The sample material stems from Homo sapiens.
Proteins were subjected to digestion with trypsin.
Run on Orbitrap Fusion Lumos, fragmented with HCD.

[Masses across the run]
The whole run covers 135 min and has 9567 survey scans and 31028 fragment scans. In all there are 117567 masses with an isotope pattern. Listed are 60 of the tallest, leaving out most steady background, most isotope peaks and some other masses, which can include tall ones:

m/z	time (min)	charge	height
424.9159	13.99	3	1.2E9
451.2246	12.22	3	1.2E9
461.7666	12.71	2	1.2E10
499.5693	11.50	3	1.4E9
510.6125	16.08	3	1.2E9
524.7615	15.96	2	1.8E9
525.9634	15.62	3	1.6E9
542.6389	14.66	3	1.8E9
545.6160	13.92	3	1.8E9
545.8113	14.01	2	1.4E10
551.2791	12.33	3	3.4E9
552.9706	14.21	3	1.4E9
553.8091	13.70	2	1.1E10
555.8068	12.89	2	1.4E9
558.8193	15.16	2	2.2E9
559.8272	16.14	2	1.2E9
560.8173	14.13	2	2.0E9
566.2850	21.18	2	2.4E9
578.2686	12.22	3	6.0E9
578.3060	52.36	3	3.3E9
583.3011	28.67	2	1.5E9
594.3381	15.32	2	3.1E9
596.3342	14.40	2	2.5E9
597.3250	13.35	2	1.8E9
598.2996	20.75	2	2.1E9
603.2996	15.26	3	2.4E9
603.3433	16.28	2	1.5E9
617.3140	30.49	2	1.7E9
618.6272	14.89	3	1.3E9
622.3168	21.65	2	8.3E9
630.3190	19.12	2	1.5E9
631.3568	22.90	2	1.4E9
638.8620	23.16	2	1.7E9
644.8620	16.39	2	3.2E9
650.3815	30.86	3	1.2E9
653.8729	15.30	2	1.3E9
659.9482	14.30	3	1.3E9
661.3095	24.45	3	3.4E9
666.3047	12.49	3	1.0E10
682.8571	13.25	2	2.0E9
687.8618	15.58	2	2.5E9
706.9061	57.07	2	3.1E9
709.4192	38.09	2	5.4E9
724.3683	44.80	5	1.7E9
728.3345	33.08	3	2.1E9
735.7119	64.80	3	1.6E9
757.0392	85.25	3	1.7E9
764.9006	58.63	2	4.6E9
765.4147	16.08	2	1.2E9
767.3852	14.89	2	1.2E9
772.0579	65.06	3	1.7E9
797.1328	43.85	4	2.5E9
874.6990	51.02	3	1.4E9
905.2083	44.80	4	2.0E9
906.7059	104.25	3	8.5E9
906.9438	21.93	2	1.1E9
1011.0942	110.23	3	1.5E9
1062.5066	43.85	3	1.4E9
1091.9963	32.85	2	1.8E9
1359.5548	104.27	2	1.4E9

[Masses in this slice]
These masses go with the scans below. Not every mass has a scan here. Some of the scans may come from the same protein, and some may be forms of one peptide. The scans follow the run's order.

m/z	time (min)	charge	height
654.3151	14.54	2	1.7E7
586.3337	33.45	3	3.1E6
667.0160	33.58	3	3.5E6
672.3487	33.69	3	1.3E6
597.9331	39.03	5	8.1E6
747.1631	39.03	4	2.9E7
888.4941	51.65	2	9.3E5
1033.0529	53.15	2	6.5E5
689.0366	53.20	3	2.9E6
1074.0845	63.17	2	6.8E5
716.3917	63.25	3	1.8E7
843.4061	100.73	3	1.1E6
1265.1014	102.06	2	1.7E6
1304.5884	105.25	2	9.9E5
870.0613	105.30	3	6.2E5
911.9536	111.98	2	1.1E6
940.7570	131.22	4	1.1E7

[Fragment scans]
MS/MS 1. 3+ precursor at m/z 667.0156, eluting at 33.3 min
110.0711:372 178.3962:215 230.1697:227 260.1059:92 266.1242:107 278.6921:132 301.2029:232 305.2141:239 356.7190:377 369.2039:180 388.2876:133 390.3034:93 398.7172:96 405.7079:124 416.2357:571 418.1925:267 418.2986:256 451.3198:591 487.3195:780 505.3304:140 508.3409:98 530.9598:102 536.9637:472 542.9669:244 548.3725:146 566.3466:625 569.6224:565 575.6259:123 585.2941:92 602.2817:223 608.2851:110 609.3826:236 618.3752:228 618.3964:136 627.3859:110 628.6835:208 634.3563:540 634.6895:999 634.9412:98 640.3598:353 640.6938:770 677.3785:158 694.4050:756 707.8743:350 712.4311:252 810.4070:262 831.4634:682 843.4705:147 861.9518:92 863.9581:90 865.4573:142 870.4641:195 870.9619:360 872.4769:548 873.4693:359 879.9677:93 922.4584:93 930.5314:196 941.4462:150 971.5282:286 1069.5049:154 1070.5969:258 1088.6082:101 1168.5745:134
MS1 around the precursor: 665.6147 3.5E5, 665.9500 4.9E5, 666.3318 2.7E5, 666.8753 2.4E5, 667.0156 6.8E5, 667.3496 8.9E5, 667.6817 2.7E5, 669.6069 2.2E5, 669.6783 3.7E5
Ranking:
* [TMTpro]-LS[Phospho]PQMQVHQDK[TMTpro] - very high
Marked peaks: precursor-H3PO4(3+) 13C 634.6895 | b2-H3PO4 487.3195 | y3 694.4050 | y4 831.4634 | y2 566.3466 | y1 451.3198 | y4(2+) 416.2357 | precursor-H3PO4(3+) 634.3563 | H immonium 110.0711 | y9(2+) 707.8743 | b6-H3PO4 971.5282 | b4 810.4070 | b7-H3PO4 1070.5969 | b1 418.2986 | b4-H3PO4 712.4311 | cleaved tag 305.2141 | y5 930.5314 | y3-NH3 677.3785 | b6 1069.5049 | b5 941.4462 | b5-H3PO4 843.4705 | b7 1168.5745 | int. HQ 266.1242 | a1 390.3034 | int. QM 260.1059 | b2 585.2941

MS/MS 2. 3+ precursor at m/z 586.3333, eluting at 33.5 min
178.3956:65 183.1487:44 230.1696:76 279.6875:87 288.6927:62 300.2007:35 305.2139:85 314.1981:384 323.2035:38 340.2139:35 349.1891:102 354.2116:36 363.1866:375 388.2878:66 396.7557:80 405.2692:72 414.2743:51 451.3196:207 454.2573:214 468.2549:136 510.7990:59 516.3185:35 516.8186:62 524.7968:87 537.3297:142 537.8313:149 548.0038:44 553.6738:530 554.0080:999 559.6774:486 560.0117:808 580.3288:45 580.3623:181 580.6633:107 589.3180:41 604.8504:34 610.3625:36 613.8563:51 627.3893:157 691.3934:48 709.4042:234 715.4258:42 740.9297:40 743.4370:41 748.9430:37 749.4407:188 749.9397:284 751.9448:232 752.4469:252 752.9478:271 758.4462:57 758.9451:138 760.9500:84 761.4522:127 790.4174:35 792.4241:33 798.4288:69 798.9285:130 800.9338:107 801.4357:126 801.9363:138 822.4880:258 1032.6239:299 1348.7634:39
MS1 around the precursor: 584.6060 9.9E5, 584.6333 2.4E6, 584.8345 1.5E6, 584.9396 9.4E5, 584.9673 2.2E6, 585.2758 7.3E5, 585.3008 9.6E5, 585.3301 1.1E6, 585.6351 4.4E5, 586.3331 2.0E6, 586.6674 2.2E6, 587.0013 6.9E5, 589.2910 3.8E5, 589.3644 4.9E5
Ranking:
* [TMTpro]-PRS[Phospho]PILEEK[TMTpro] - very high
Marked peaks: precursor-H3PO4(3+) 13C 554.0080 | precursor-H3PO4(3+) 553.6738 | b3-H3PO4(2+) 314.1981 | b3(2+) 363.1866 | y6 1032.6239 | y4 822.4880 | y3 709.4042 | y1 451.3196 | y2 580.3623 | b3-H3PO4 627.3893 | b5(2+) 468.2549 | b2(2+) 279.6875 | b6(2+) 524.7968 | cleaved tag 305.2139 | y6(2+) 516.8186 | y3-H2O 691.3934 | precursor-H2O(3+) 580.3288 | b7(2+) 589.3180 | b8-H3PO4(2+) 604.8504

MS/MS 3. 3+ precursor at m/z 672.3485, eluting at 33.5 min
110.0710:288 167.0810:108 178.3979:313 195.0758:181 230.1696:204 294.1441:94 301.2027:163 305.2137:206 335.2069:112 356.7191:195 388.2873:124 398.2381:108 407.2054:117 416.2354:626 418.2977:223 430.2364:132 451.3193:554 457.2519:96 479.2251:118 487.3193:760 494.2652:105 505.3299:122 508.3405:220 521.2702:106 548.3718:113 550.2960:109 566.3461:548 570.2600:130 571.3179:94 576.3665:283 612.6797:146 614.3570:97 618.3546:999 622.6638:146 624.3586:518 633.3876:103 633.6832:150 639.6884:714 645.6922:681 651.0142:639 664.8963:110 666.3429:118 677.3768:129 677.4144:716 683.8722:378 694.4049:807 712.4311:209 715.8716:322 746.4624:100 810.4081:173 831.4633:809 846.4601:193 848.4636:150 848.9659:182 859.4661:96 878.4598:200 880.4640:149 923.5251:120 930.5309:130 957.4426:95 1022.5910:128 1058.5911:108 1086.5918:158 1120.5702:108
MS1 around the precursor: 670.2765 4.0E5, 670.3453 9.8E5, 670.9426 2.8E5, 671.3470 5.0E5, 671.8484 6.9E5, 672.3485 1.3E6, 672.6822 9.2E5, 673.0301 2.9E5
Against scan 1, the neutral mass is about 16.00 Da heavier. Shared peaks include that scan's b1, b4, y1, y2, y3, y4, y4(2+) and y5. Moved by the same mass, divided by the ion's charge: that scan's b5 to 957.4426, y9(2+) to 715.8716.
Ranking:
* [TMTpro]-LS[Phospho]PQM[Oxidation]QVHQDK[TMTpro] - very high
Marked peaks: y4 831.4633 | y3 694.4049 | b2-H3PO4 487.3193 | precursor-H3PO4(3+) 639.6884 | precursor-CH4SO(3+) 651.0142 | y4(2+) 416.2354 | y1 451.3193 | y2 566.3461 | y9-CH4SO(2+) 683.8722 | y9(2+) 715.8716 | H immonium 110.0710 | b1 418.2977 | b4-H3PO4 712.4311 | cleaved tag 305.2137 | b4 810.4081 | b7-H3PO4 1086.5918 | y5 930.5309 | y3-NH3 677.3768 | precursor-H2O(3+) 666.3429 | b7-CH4SO 1120.5702 | y6 1058.5911 | y5-NH3(2+) 457.2519 | b5-H3PO4 859.4661 | b5 957.4426

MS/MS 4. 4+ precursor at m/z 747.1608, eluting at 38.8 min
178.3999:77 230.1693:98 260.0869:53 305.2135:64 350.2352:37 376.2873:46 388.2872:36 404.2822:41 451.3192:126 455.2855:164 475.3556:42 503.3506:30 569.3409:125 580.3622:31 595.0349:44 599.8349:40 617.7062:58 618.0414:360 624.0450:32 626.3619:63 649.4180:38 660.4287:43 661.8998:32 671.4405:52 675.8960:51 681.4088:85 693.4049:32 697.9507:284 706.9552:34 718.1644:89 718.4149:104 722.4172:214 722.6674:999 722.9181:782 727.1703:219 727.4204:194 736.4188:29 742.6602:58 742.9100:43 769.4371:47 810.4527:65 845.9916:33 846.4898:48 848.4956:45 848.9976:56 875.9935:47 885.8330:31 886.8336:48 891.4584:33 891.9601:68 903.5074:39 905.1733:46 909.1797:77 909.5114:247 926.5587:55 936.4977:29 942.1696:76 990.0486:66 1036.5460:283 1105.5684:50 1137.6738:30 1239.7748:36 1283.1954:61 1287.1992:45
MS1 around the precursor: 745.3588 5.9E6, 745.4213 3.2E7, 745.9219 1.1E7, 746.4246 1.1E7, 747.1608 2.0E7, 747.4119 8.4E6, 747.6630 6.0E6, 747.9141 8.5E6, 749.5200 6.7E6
Ranking:
* [TMTpro]-K[TMTpro]GDIDNVK[TMTpro]S[Phospho]PEETEK[TMTpro] - very high
Marked peaks: precursor-H3PO4(4+) 722.6674 | precursor-H3PO4(4+) 13C 722.9181 | y6 1036.5460 | b3(2+) 455.2855 | y1 451.3192 | b5(2+) 569.3409 | y3 681.4088 | y12-H3PO4(2+) 990.0486 | y4 810.4527 | cleaved tag 305.2135 | b6(2+) 626.3619 | precursor-H2O(4+) 742.6602 | b9-H3PO4(2+) 926.5587 | b7(2+) 675.8960 | y7-H3PO4 1105.5684 | y8-H3PO4(2+) 769.4371 | y10-H3PO4(2+) 875.9935 | b8(3+) 595.0349 | precursor-NH3(4+) 742.9100 | y2 580.3622 | b5 1137.6738

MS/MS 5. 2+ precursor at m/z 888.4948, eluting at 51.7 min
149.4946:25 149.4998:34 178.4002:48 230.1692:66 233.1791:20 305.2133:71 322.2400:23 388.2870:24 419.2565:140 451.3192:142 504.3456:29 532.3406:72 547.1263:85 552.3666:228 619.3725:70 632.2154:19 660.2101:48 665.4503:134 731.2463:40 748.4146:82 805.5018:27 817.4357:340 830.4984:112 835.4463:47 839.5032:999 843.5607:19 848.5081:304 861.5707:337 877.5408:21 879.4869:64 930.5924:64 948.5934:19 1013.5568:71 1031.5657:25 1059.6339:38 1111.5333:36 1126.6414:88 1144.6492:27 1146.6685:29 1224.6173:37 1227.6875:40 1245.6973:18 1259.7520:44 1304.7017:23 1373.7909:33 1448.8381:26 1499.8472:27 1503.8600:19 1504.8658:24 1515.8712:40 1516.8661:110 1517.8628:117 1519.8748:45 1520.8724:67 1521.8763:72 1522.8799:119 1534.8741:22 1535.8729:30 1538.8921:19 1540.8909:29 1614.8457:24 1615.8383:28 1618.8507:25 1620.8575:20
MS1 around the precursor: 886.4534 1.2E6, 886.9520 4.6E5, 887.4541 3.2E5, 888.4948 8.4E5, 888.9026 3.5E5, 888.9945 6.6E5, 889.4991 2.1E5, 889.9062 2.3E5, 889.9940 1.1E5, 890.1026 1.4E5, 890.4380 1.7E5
Ranking:
* [TMTpro]-NLSES[Phospho]PVITK[TMTpro] - very high
Marked peaks: precursor-H3PO4(2+) 839.5032 | b5-H3PO4 817.4357 | y5 861.5707 | y2 552.3666 | y1 451.3192 | b1 419.2565 | y3 665.4503 | b8-H3PO4 1126.6414 | b4 748.4146 | b2 532.3406 | b7-H3PO4 1013.5568 | cleaved tag 305.2133 | b3 619.3725 | precursor-H2O(2+) 879.4869 | y6-H3PO4 930.5924 | y9-H3PO4 1259.7520 | b9-H3PO4 1227.6875 | y7-H3PO4 1059.6339 | b8 1224.6173 | b7 1111.5333 | a2 504.3456 | y8-H3PO4 1146.6685 | y5-H2O 843.5607

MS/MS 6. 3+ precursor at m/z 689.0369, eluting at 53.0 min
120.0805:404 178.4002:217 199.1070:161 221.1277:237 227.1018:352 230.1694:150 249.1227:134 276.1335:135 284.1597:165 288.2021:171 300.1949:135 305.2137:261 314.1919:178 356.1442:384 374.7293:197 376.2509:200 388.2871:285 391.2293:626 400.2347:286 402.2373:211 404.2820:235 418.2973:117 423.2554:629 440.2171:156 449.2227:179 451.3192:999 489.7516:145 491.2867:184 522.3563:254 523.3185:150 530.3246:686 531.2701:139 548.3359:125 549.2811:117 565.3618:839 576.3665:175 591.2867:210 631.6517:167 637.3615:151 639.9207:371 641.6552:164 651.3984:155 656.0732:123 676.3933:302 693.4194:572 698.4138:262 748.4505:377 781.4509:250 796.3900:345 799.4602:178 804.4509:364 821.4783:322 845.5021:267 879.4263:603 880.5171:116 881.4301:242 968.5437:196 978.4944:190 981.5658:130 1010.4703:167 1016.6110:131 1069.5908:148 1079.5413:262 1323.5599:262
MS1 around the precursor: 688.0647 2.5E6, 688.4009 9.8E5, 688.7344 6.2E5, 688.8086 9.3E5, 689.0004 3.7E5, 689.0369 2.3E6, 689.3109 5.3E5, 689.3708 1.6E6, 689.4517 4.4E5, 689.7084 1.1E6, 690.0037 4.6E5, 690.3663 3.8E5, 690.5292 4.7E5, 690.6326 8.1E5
Ranking:
* [TMTpro]-VGS[Phospho]PATVTFQQNK[TMTpro] - very high
Marked peaks: y1 451.3192 | y2 565.3618 | b3-H3PO4 530.3246 | b6-H2O 879.4263 | y3 693.4194 | F immonium 120.0805 | y4-NH3 804.4509 | b5 796.3900 | y4 821.4783 | y3-NH3 676.3933 | b5-H3PO4 698.4138 | b8-H2O 1079.5413 | cleaved tag 305.2137 | int. TF-CO 221.1277 | b1 404.2820 | y5 968.5437 | b7-H2O 978.4944 | b6-H3PO4 799.4602 | y6 1069.5908 | int. FQ 276.1335 | int. TF 249.1227 | y2-NH3 548.3359

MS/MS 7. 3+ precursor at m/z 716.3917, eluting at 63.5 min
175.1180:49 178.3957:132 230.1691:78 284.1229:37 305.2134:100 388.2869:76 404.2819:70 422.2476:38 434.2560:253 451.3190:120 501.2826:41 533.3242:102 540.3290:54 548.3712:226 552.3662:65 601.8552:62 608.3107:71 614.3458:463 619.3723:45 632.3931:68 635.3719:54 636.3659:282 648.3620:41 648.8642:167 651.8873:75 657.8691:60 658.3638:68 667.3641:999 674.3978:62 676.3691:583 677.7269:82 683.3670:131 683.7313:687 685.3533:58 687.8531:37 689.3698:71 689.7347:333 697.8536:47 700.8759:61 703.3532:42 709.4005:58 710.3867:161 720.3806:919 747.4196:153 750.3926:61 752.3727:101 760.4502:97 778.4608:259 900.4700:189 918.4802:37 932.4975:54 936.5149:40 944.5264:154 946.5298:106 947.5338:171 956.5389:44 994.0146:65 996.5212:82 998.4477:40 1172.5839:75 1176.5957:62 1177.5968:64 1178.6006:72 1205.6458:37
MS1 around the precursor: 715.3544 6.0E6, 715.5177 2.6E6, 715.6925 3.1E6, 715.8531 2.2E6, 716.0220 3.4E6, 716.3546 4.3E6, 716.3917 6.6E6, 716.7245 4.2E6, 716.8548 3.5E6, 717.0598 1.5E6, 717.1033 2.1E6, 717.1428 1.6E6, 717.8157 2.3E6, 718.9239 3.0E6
Ranking:
* [TMTpro]-VLDDVSIRS[Phospho]PETK[TMTpro] - very high
Marked peaks: precursor-H3PO4(3+) 683.7313 | b9-H3PO4(2+) 636.3659 | y4 778.4608 | precursor-H2O(3+) 710.3867 | b4 747.4196 | y1 451.3190 | cleaved tag 305.2134 | y4-H2O 760.4502 | y9-H3PO4(2+) 651.8873 | b1 404.2819 | b3 632.3931 | y2 552.3662 | b8(2+) 601.8552 | y9(2+) 700.8759 | b9(2+) 685.3533 | y10-H3PO4(2+) 709.4005

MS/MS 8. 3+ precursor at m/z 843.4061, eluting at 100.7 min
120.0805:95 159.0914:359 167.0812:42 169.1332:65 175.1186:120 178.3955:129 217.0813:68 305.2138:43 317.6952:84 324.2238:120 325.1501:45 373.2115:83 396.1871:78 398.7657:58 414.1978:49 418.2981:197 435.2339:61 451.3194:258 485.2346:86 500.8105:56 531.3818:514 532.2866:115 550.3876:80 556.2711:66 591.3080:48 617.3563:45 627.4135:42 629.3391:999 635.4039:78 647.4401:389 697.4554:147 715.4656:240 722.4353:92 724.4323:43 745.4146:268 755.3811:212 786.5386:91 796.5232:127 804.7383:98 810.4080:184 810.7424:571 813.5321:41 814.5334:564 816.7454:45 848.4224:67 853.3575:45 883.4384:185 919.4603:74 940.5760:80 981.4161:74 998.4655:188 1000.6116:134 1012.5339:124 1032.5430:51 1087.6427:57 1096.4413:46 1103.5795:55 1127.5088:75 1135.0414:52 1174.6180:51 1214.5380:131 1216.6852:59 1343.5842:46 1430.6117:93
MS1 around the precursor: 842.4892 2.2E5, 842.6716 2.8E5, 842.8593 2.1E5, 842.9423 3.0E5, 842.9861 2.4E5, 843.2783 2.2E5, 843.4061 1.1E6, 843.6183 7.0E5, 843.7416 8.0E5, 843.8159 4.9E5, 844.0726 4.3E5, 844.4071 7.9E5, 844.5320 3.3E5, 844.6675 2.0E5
Ranking:
* [TMTpro]-LLPSVWSESEDGAGS[Phospho]PPPYR - very high
Marked peaks: y5 629.3391 | precursor-H3PO4(3+) 810.7424 | b5 814.5334 | b2 531.3818 | W immonium 159.0914 | b4 715.4656 | y7-H3PO4 755.3811 | b1 418.2981 | y10-H3PO4 998.4655 | y9-H3PO4 883.4384 | b4-H2O 697.4554 | b6 1000.6116 | y12-H3PO4 1214.5380 | b5-H2O 796.5232 | y1 175.1186 | y4 532.2866 | y14-H3PO4 1430.6117 | a5 786.5386 | y11-H3PO4 1127.5088 | y9 981.4161 | int. SE 217.0813 | y3 435.2339 | b8 1216.6852 | b7 1087.6427 | y13-H3PO4 1343.5842 | y10 1096.4413 | y7 853.3575 | cleaved tag 305.2138

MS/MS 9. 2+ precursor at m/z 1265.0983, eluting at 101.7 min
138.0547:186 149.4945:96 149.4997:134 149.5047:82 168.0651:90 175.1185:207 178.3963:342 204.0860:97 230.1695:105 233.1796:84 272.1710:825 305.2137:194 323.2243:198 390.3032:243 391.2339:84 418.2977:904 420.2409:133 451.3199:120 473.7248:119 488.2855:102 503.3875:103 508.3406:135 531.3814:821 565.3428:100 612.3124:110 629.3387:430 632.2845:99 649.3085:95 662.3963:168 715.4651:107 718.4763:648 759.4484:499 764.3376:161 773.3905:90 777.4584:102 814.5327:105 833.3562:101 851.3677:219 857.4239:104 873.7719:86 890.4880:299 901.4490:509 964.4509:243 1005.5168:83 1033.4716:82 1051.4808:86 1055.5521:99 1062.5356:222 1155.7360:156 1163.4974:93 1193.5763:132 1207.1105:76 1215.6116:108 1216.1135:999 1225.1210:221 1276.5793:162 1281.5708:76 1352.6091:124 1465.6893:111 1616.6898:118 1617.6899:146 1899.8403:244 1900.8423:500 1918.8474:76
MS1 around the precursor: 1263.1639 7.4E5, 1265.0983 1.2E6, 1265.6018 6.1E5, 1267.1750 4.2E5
Ranking:
* [TMTpro]-LLPSVWS[Phospho]ESEDGAGSPPPYR isolated at M+1 - low
* [TMTpro]-LLPSVWSES[Phospho]EDGAGSPPPYR isolated at M+1 - very low
The site of the modification is ambiguous.
Marked peaks (first sequence): precursor-H3PO4(2+) 13C 1216.1135 | b1 418.2977 | b2 531.3814 | y9 901.4490 | y5 629.3387 | a1 390.3032 | y1 175.1185 | cleaved tag 305.2137 | y15-H3PO4 13C 1617.6899 | y15-H3PO4 1616.6898 | y5-NH3 612.3124 | precursor-H3PO4(2+) 1215.6116 | b4 715.4651 | b5 814.5327 | a2 503.3875 | y7 773.3905

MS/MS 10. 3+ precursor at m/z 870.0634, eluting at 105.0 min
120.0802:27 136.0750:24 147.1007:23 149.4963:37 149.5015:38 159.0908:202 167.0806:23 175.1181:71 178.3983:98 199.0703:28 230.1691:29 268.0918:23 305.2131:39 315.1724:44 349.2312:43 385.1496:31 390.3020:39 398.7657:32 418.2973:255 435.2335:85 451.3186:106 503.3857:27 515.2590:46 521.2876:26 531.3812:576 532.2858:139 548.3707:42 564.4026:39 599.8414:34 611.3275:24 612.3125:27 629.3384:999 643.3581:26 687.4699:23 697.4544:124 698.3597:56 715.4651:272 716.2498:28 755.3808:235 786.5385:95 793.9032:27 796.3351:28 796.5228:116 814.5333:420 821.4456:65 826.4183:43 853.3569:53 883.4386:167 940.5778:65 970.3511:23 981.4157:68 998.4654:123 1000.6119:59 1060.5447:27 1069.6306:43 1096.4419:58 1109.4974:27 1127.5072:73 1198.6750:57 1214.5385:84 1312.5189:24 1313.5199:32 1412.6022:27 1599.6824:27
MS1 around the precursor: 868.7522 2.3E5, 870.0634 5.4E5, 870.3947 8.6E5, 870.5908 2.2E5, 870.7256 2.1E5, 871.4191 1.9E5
Against scan 8, the neutral mass is about 79.97 Da heavier. Recurring here: scan 8's b6, y1, y3, y4, y5, y7, y9 and y10.
Ranking:
* [TMTpro]-LLPSVWS[Phospho]ESEDGAGS[Phospho]PPPYR - very high
Marked peaks: y5 629.3384 | b2 531.3812 | b5 814.5333 | b4 715.4651 | b1 418.2973 | y7-H3PO4 755.3808 | W immonium 159.0908 | y9-H3PO4 883.4386 | y4 532.2858 | b4-H2O 697.4544 | y10-H3PO4 998.4654 | b5-H2O 796.5228 | a5 786.5385 | y3 435.2335 | y12-H3PO4 1214.5385 | y11-H3PO4 1127.5072 | y1 175.1181 | y9 981.4157 | b6 1000.6119 | y10 1096.4419 | b8-H3PO4 1198.6750 | y6-H3PO4 698.3597 | y7 853.3569 | y4-NH3 515.2590 | y5(2+) 315.1724 | y8-H3PO4 826.4183 | b7-H3PO4 1069.6306 | a1 390.3020 | cleaved tag 305.2131 | y12 13C 1313.5199 | y6 796.3351 | a2 503.3857 | y5-NH3 612.3125 | y12 1312.5189 | Y immonium 136.0750 | a4 687.4699

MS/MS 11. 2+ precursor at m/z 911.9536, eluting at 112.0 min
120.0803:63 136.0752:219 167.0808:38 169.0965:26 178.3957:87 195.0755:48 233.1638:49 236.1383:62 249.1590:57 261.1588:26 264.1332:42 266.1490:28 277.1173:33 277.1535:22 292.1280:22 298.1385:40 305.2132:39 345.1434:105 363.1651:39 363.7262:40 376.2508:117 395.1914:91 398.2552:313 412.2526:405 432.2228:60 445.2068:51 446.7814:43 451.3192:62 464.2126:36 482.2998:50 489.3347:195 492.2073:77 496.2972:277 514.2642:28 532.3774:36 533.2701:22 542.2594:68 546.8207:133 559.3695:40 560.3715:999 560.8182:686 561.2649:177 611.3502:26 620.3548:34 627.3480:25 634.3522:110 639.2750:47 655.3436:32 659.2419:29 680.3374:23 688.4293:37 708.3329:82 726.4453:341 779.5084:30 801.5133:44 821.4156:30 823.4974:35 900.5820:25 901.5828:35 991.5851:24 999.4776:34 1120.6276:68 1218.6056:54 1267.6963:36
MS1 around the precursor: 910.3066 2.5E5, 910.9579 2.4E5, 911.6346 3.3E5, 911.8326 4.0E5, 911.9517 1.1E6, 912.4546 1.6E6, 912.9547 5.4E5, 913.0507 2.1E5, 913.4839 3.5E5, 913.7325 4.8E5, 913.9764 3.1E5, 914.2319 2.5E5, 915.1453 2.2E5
Ranking:
* [TMTpro]-ALAPS[Phospho]PPAEFIYY - very high
Marked peaks: b3 560.3715 | b5-H3PO4 726.4453 | Y immonium 136.0752 | b2 489.3347 | b1 376.2508 | y2 345.1434 | int. PPAE 395.1914 | int. PPAEF 542.2594 | b9-H3PO4 1120.6276 | F immonium 120.0803 | b9 1218.6056 | int. PAEF 445.2068 | int. PAE 298.1385 | cleaved tag 305.2132 | b10-H3PO4 1267.6963 | a3 532.3774 | b6-H3PO4 823.4974 | y8 999.4776 | int. PPAEFI 655.3436 | int. PS[Phospho]PPAE 659.2419 | int. PPA 266.1490 | b8-H3PO4 991.5851

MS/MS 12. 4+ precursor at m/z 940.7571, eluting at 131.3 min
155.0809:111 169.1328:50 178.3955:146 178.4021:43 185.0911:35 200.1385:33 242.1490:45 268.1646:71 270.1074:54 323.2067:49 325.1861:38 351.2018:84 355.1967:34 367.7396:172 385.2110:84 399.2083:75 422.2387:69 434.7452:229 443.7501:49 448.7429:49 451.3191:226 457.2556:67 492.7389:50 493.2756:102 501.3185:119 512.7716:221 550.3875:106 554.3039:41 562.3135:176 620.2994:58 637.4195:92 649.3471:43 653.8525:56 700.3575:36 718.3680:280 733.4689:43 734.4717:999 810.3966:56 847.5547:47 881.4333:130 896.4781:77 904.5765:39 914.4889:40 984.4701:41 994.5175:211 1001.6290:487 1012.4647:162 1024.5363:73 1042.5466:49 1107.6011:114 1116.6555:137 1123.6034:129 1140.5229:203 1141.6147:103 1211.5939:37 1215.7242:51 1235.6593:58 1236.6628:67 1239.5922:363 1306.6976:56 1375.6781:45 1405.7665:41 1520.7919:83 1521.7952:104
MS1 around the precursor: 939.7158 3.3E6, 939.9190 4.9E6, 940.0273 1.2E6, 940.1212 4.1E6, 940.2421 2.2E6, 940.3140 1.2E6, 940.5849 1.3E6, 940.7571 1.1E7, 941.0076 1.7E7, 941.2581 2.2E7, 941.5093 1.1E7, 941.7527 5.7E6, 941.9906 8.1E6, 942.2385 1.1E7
Ranking:
* [TMTpro]-EGASS[Phospho]PVQVPGPVAASTEALLQAVDPGLPSVK[TMTpro] - high
Marked peaks: y4 734.4717 | y7 1001.6290 | b9 1239.5922 | b5-H3PO4 718.3680 | y1 451.3191 | b8 1140.5229 | b3 562.3135 | y4(2+) 367.7396 | b7 1012.4647 | y8 1116.6555 | y7(2+) 501.3185 | int. PG 155.0809 | y2 550.3875 | b9-H3PO4 1141.6147 | int. PGPVAA 493.2756 | y3 637.4195 | int. VPGP 351.2018 | int. PVA 268.1646 | int. PGPVA 422.2387 | int. DPG 270.1074 | y9 1215.7242 | b8-H3PO4 1042.5466 | y5 847.5547 | int. LQ 242.1490 | b4 649.3471 | a7 984.4701 | b7-H3PO4 914.4889 | y6 904.5765 | int. PVQ 325.1861 | a9 1211.5939 | int. PS 185.0911 | int. GLPS 355.1967

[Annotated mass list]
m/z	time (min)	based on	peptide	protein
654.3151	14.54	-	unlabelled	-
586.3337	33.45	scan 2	[TMTpro]-PRS[Phospho]PILEEK[TMTpro]	BPTF
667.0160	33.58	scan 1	[TMTpro]-LS[Phospho]PQMQVHQDK[TMTpro]	BPTF
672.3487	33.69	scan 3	[TMTpro]-LS[Phospho]PQM[Oxidation]QVHQDK[TMTpro]	BPTF
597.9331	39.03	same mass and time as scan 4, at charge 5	[TMTpro]-K[TMTpro]GDIDNVK[TMTpro]S[Phospho]PEETEK[TMTpro]	BPTF
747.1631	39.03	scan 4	[TMTpro]-K[TMTpro]GDIDNVK[TMTpro]S[Phospho]PEETEK[TMTpro]	BPTF
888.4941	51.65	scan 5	[TMTpro]-NLSES[Phospho]PVITK[TMTpro]	BPTF
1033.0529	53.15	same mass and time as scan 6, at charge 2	[TMTpro]-VGS[Phospho]PATVTFQQNK[TMTpro]	BPTF
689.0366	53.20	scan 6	[TMTpro]-VGS[Phospho]PATVTFQQNK[TMTpro]	BPTF
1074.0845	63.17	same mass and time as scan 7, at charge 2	[TMTpro]-VLDDVSIRS[Phospho]PETK[TMTpro]	BPTF
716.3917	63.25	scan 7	[TMTpro]-VLDDVSIRS[Phospho]PETK[TMTpro]	BPTF
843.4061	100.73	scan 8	[TMTpro]-LLPSVWSESEDGAGS[Phospho]PPPYR	MBD1 (or a close relative)
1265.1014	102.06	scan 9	[TMTpro]-LLPSVWS[Phospho]ESEDGAGSPPPYR isolated at M+1 (only a guess)	MBD1 (or a close relative), if the peptide is right
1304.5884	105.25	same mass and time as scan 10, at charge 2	[TMTpro]-LLPSVWS[Phospho]ESEDGAGS[Phospho]PPPYR	MBD1 (or a close relative)
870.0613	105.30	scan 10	[TMTpro]-LLPSVWS[Phospho]ESEDGAGS[Phospho]PPPYR	MBD1 (or a close relative)
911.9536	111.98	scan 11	[TMTpro]-ALAPS[Phospho]PPAEFIYY	MBD1 (or a close relative)
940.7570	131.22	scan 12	[TMTpro]-EGASS[Phospho]PVQVPGPVAASTEALLQAVDPGLPSVK[TMTpro]	MBD1 (or a close relative)

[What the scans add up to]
- Scans 1, 2, 3, 4, 5, 6 and 7: 6 peptides of Nucleosome-remodeling factor subunit BPTF (BPTF, Q12830). These scans cover residues 214-222, 564-578, 1227-1236, 1292-1304, 2096-2108 and 2369-2379 of its 3046 residues.
- Scans 8, 10, 11 and 12: 3 peptides of Isoform 4 of Methyl-CpG-binding domain protein 1 (MBD1, Q9UIS9-4). These scans cover residues 307-319, 329-348 and 405-436 of its 503 residues. Each could also come from a close relative. Scan 9 may belong here too.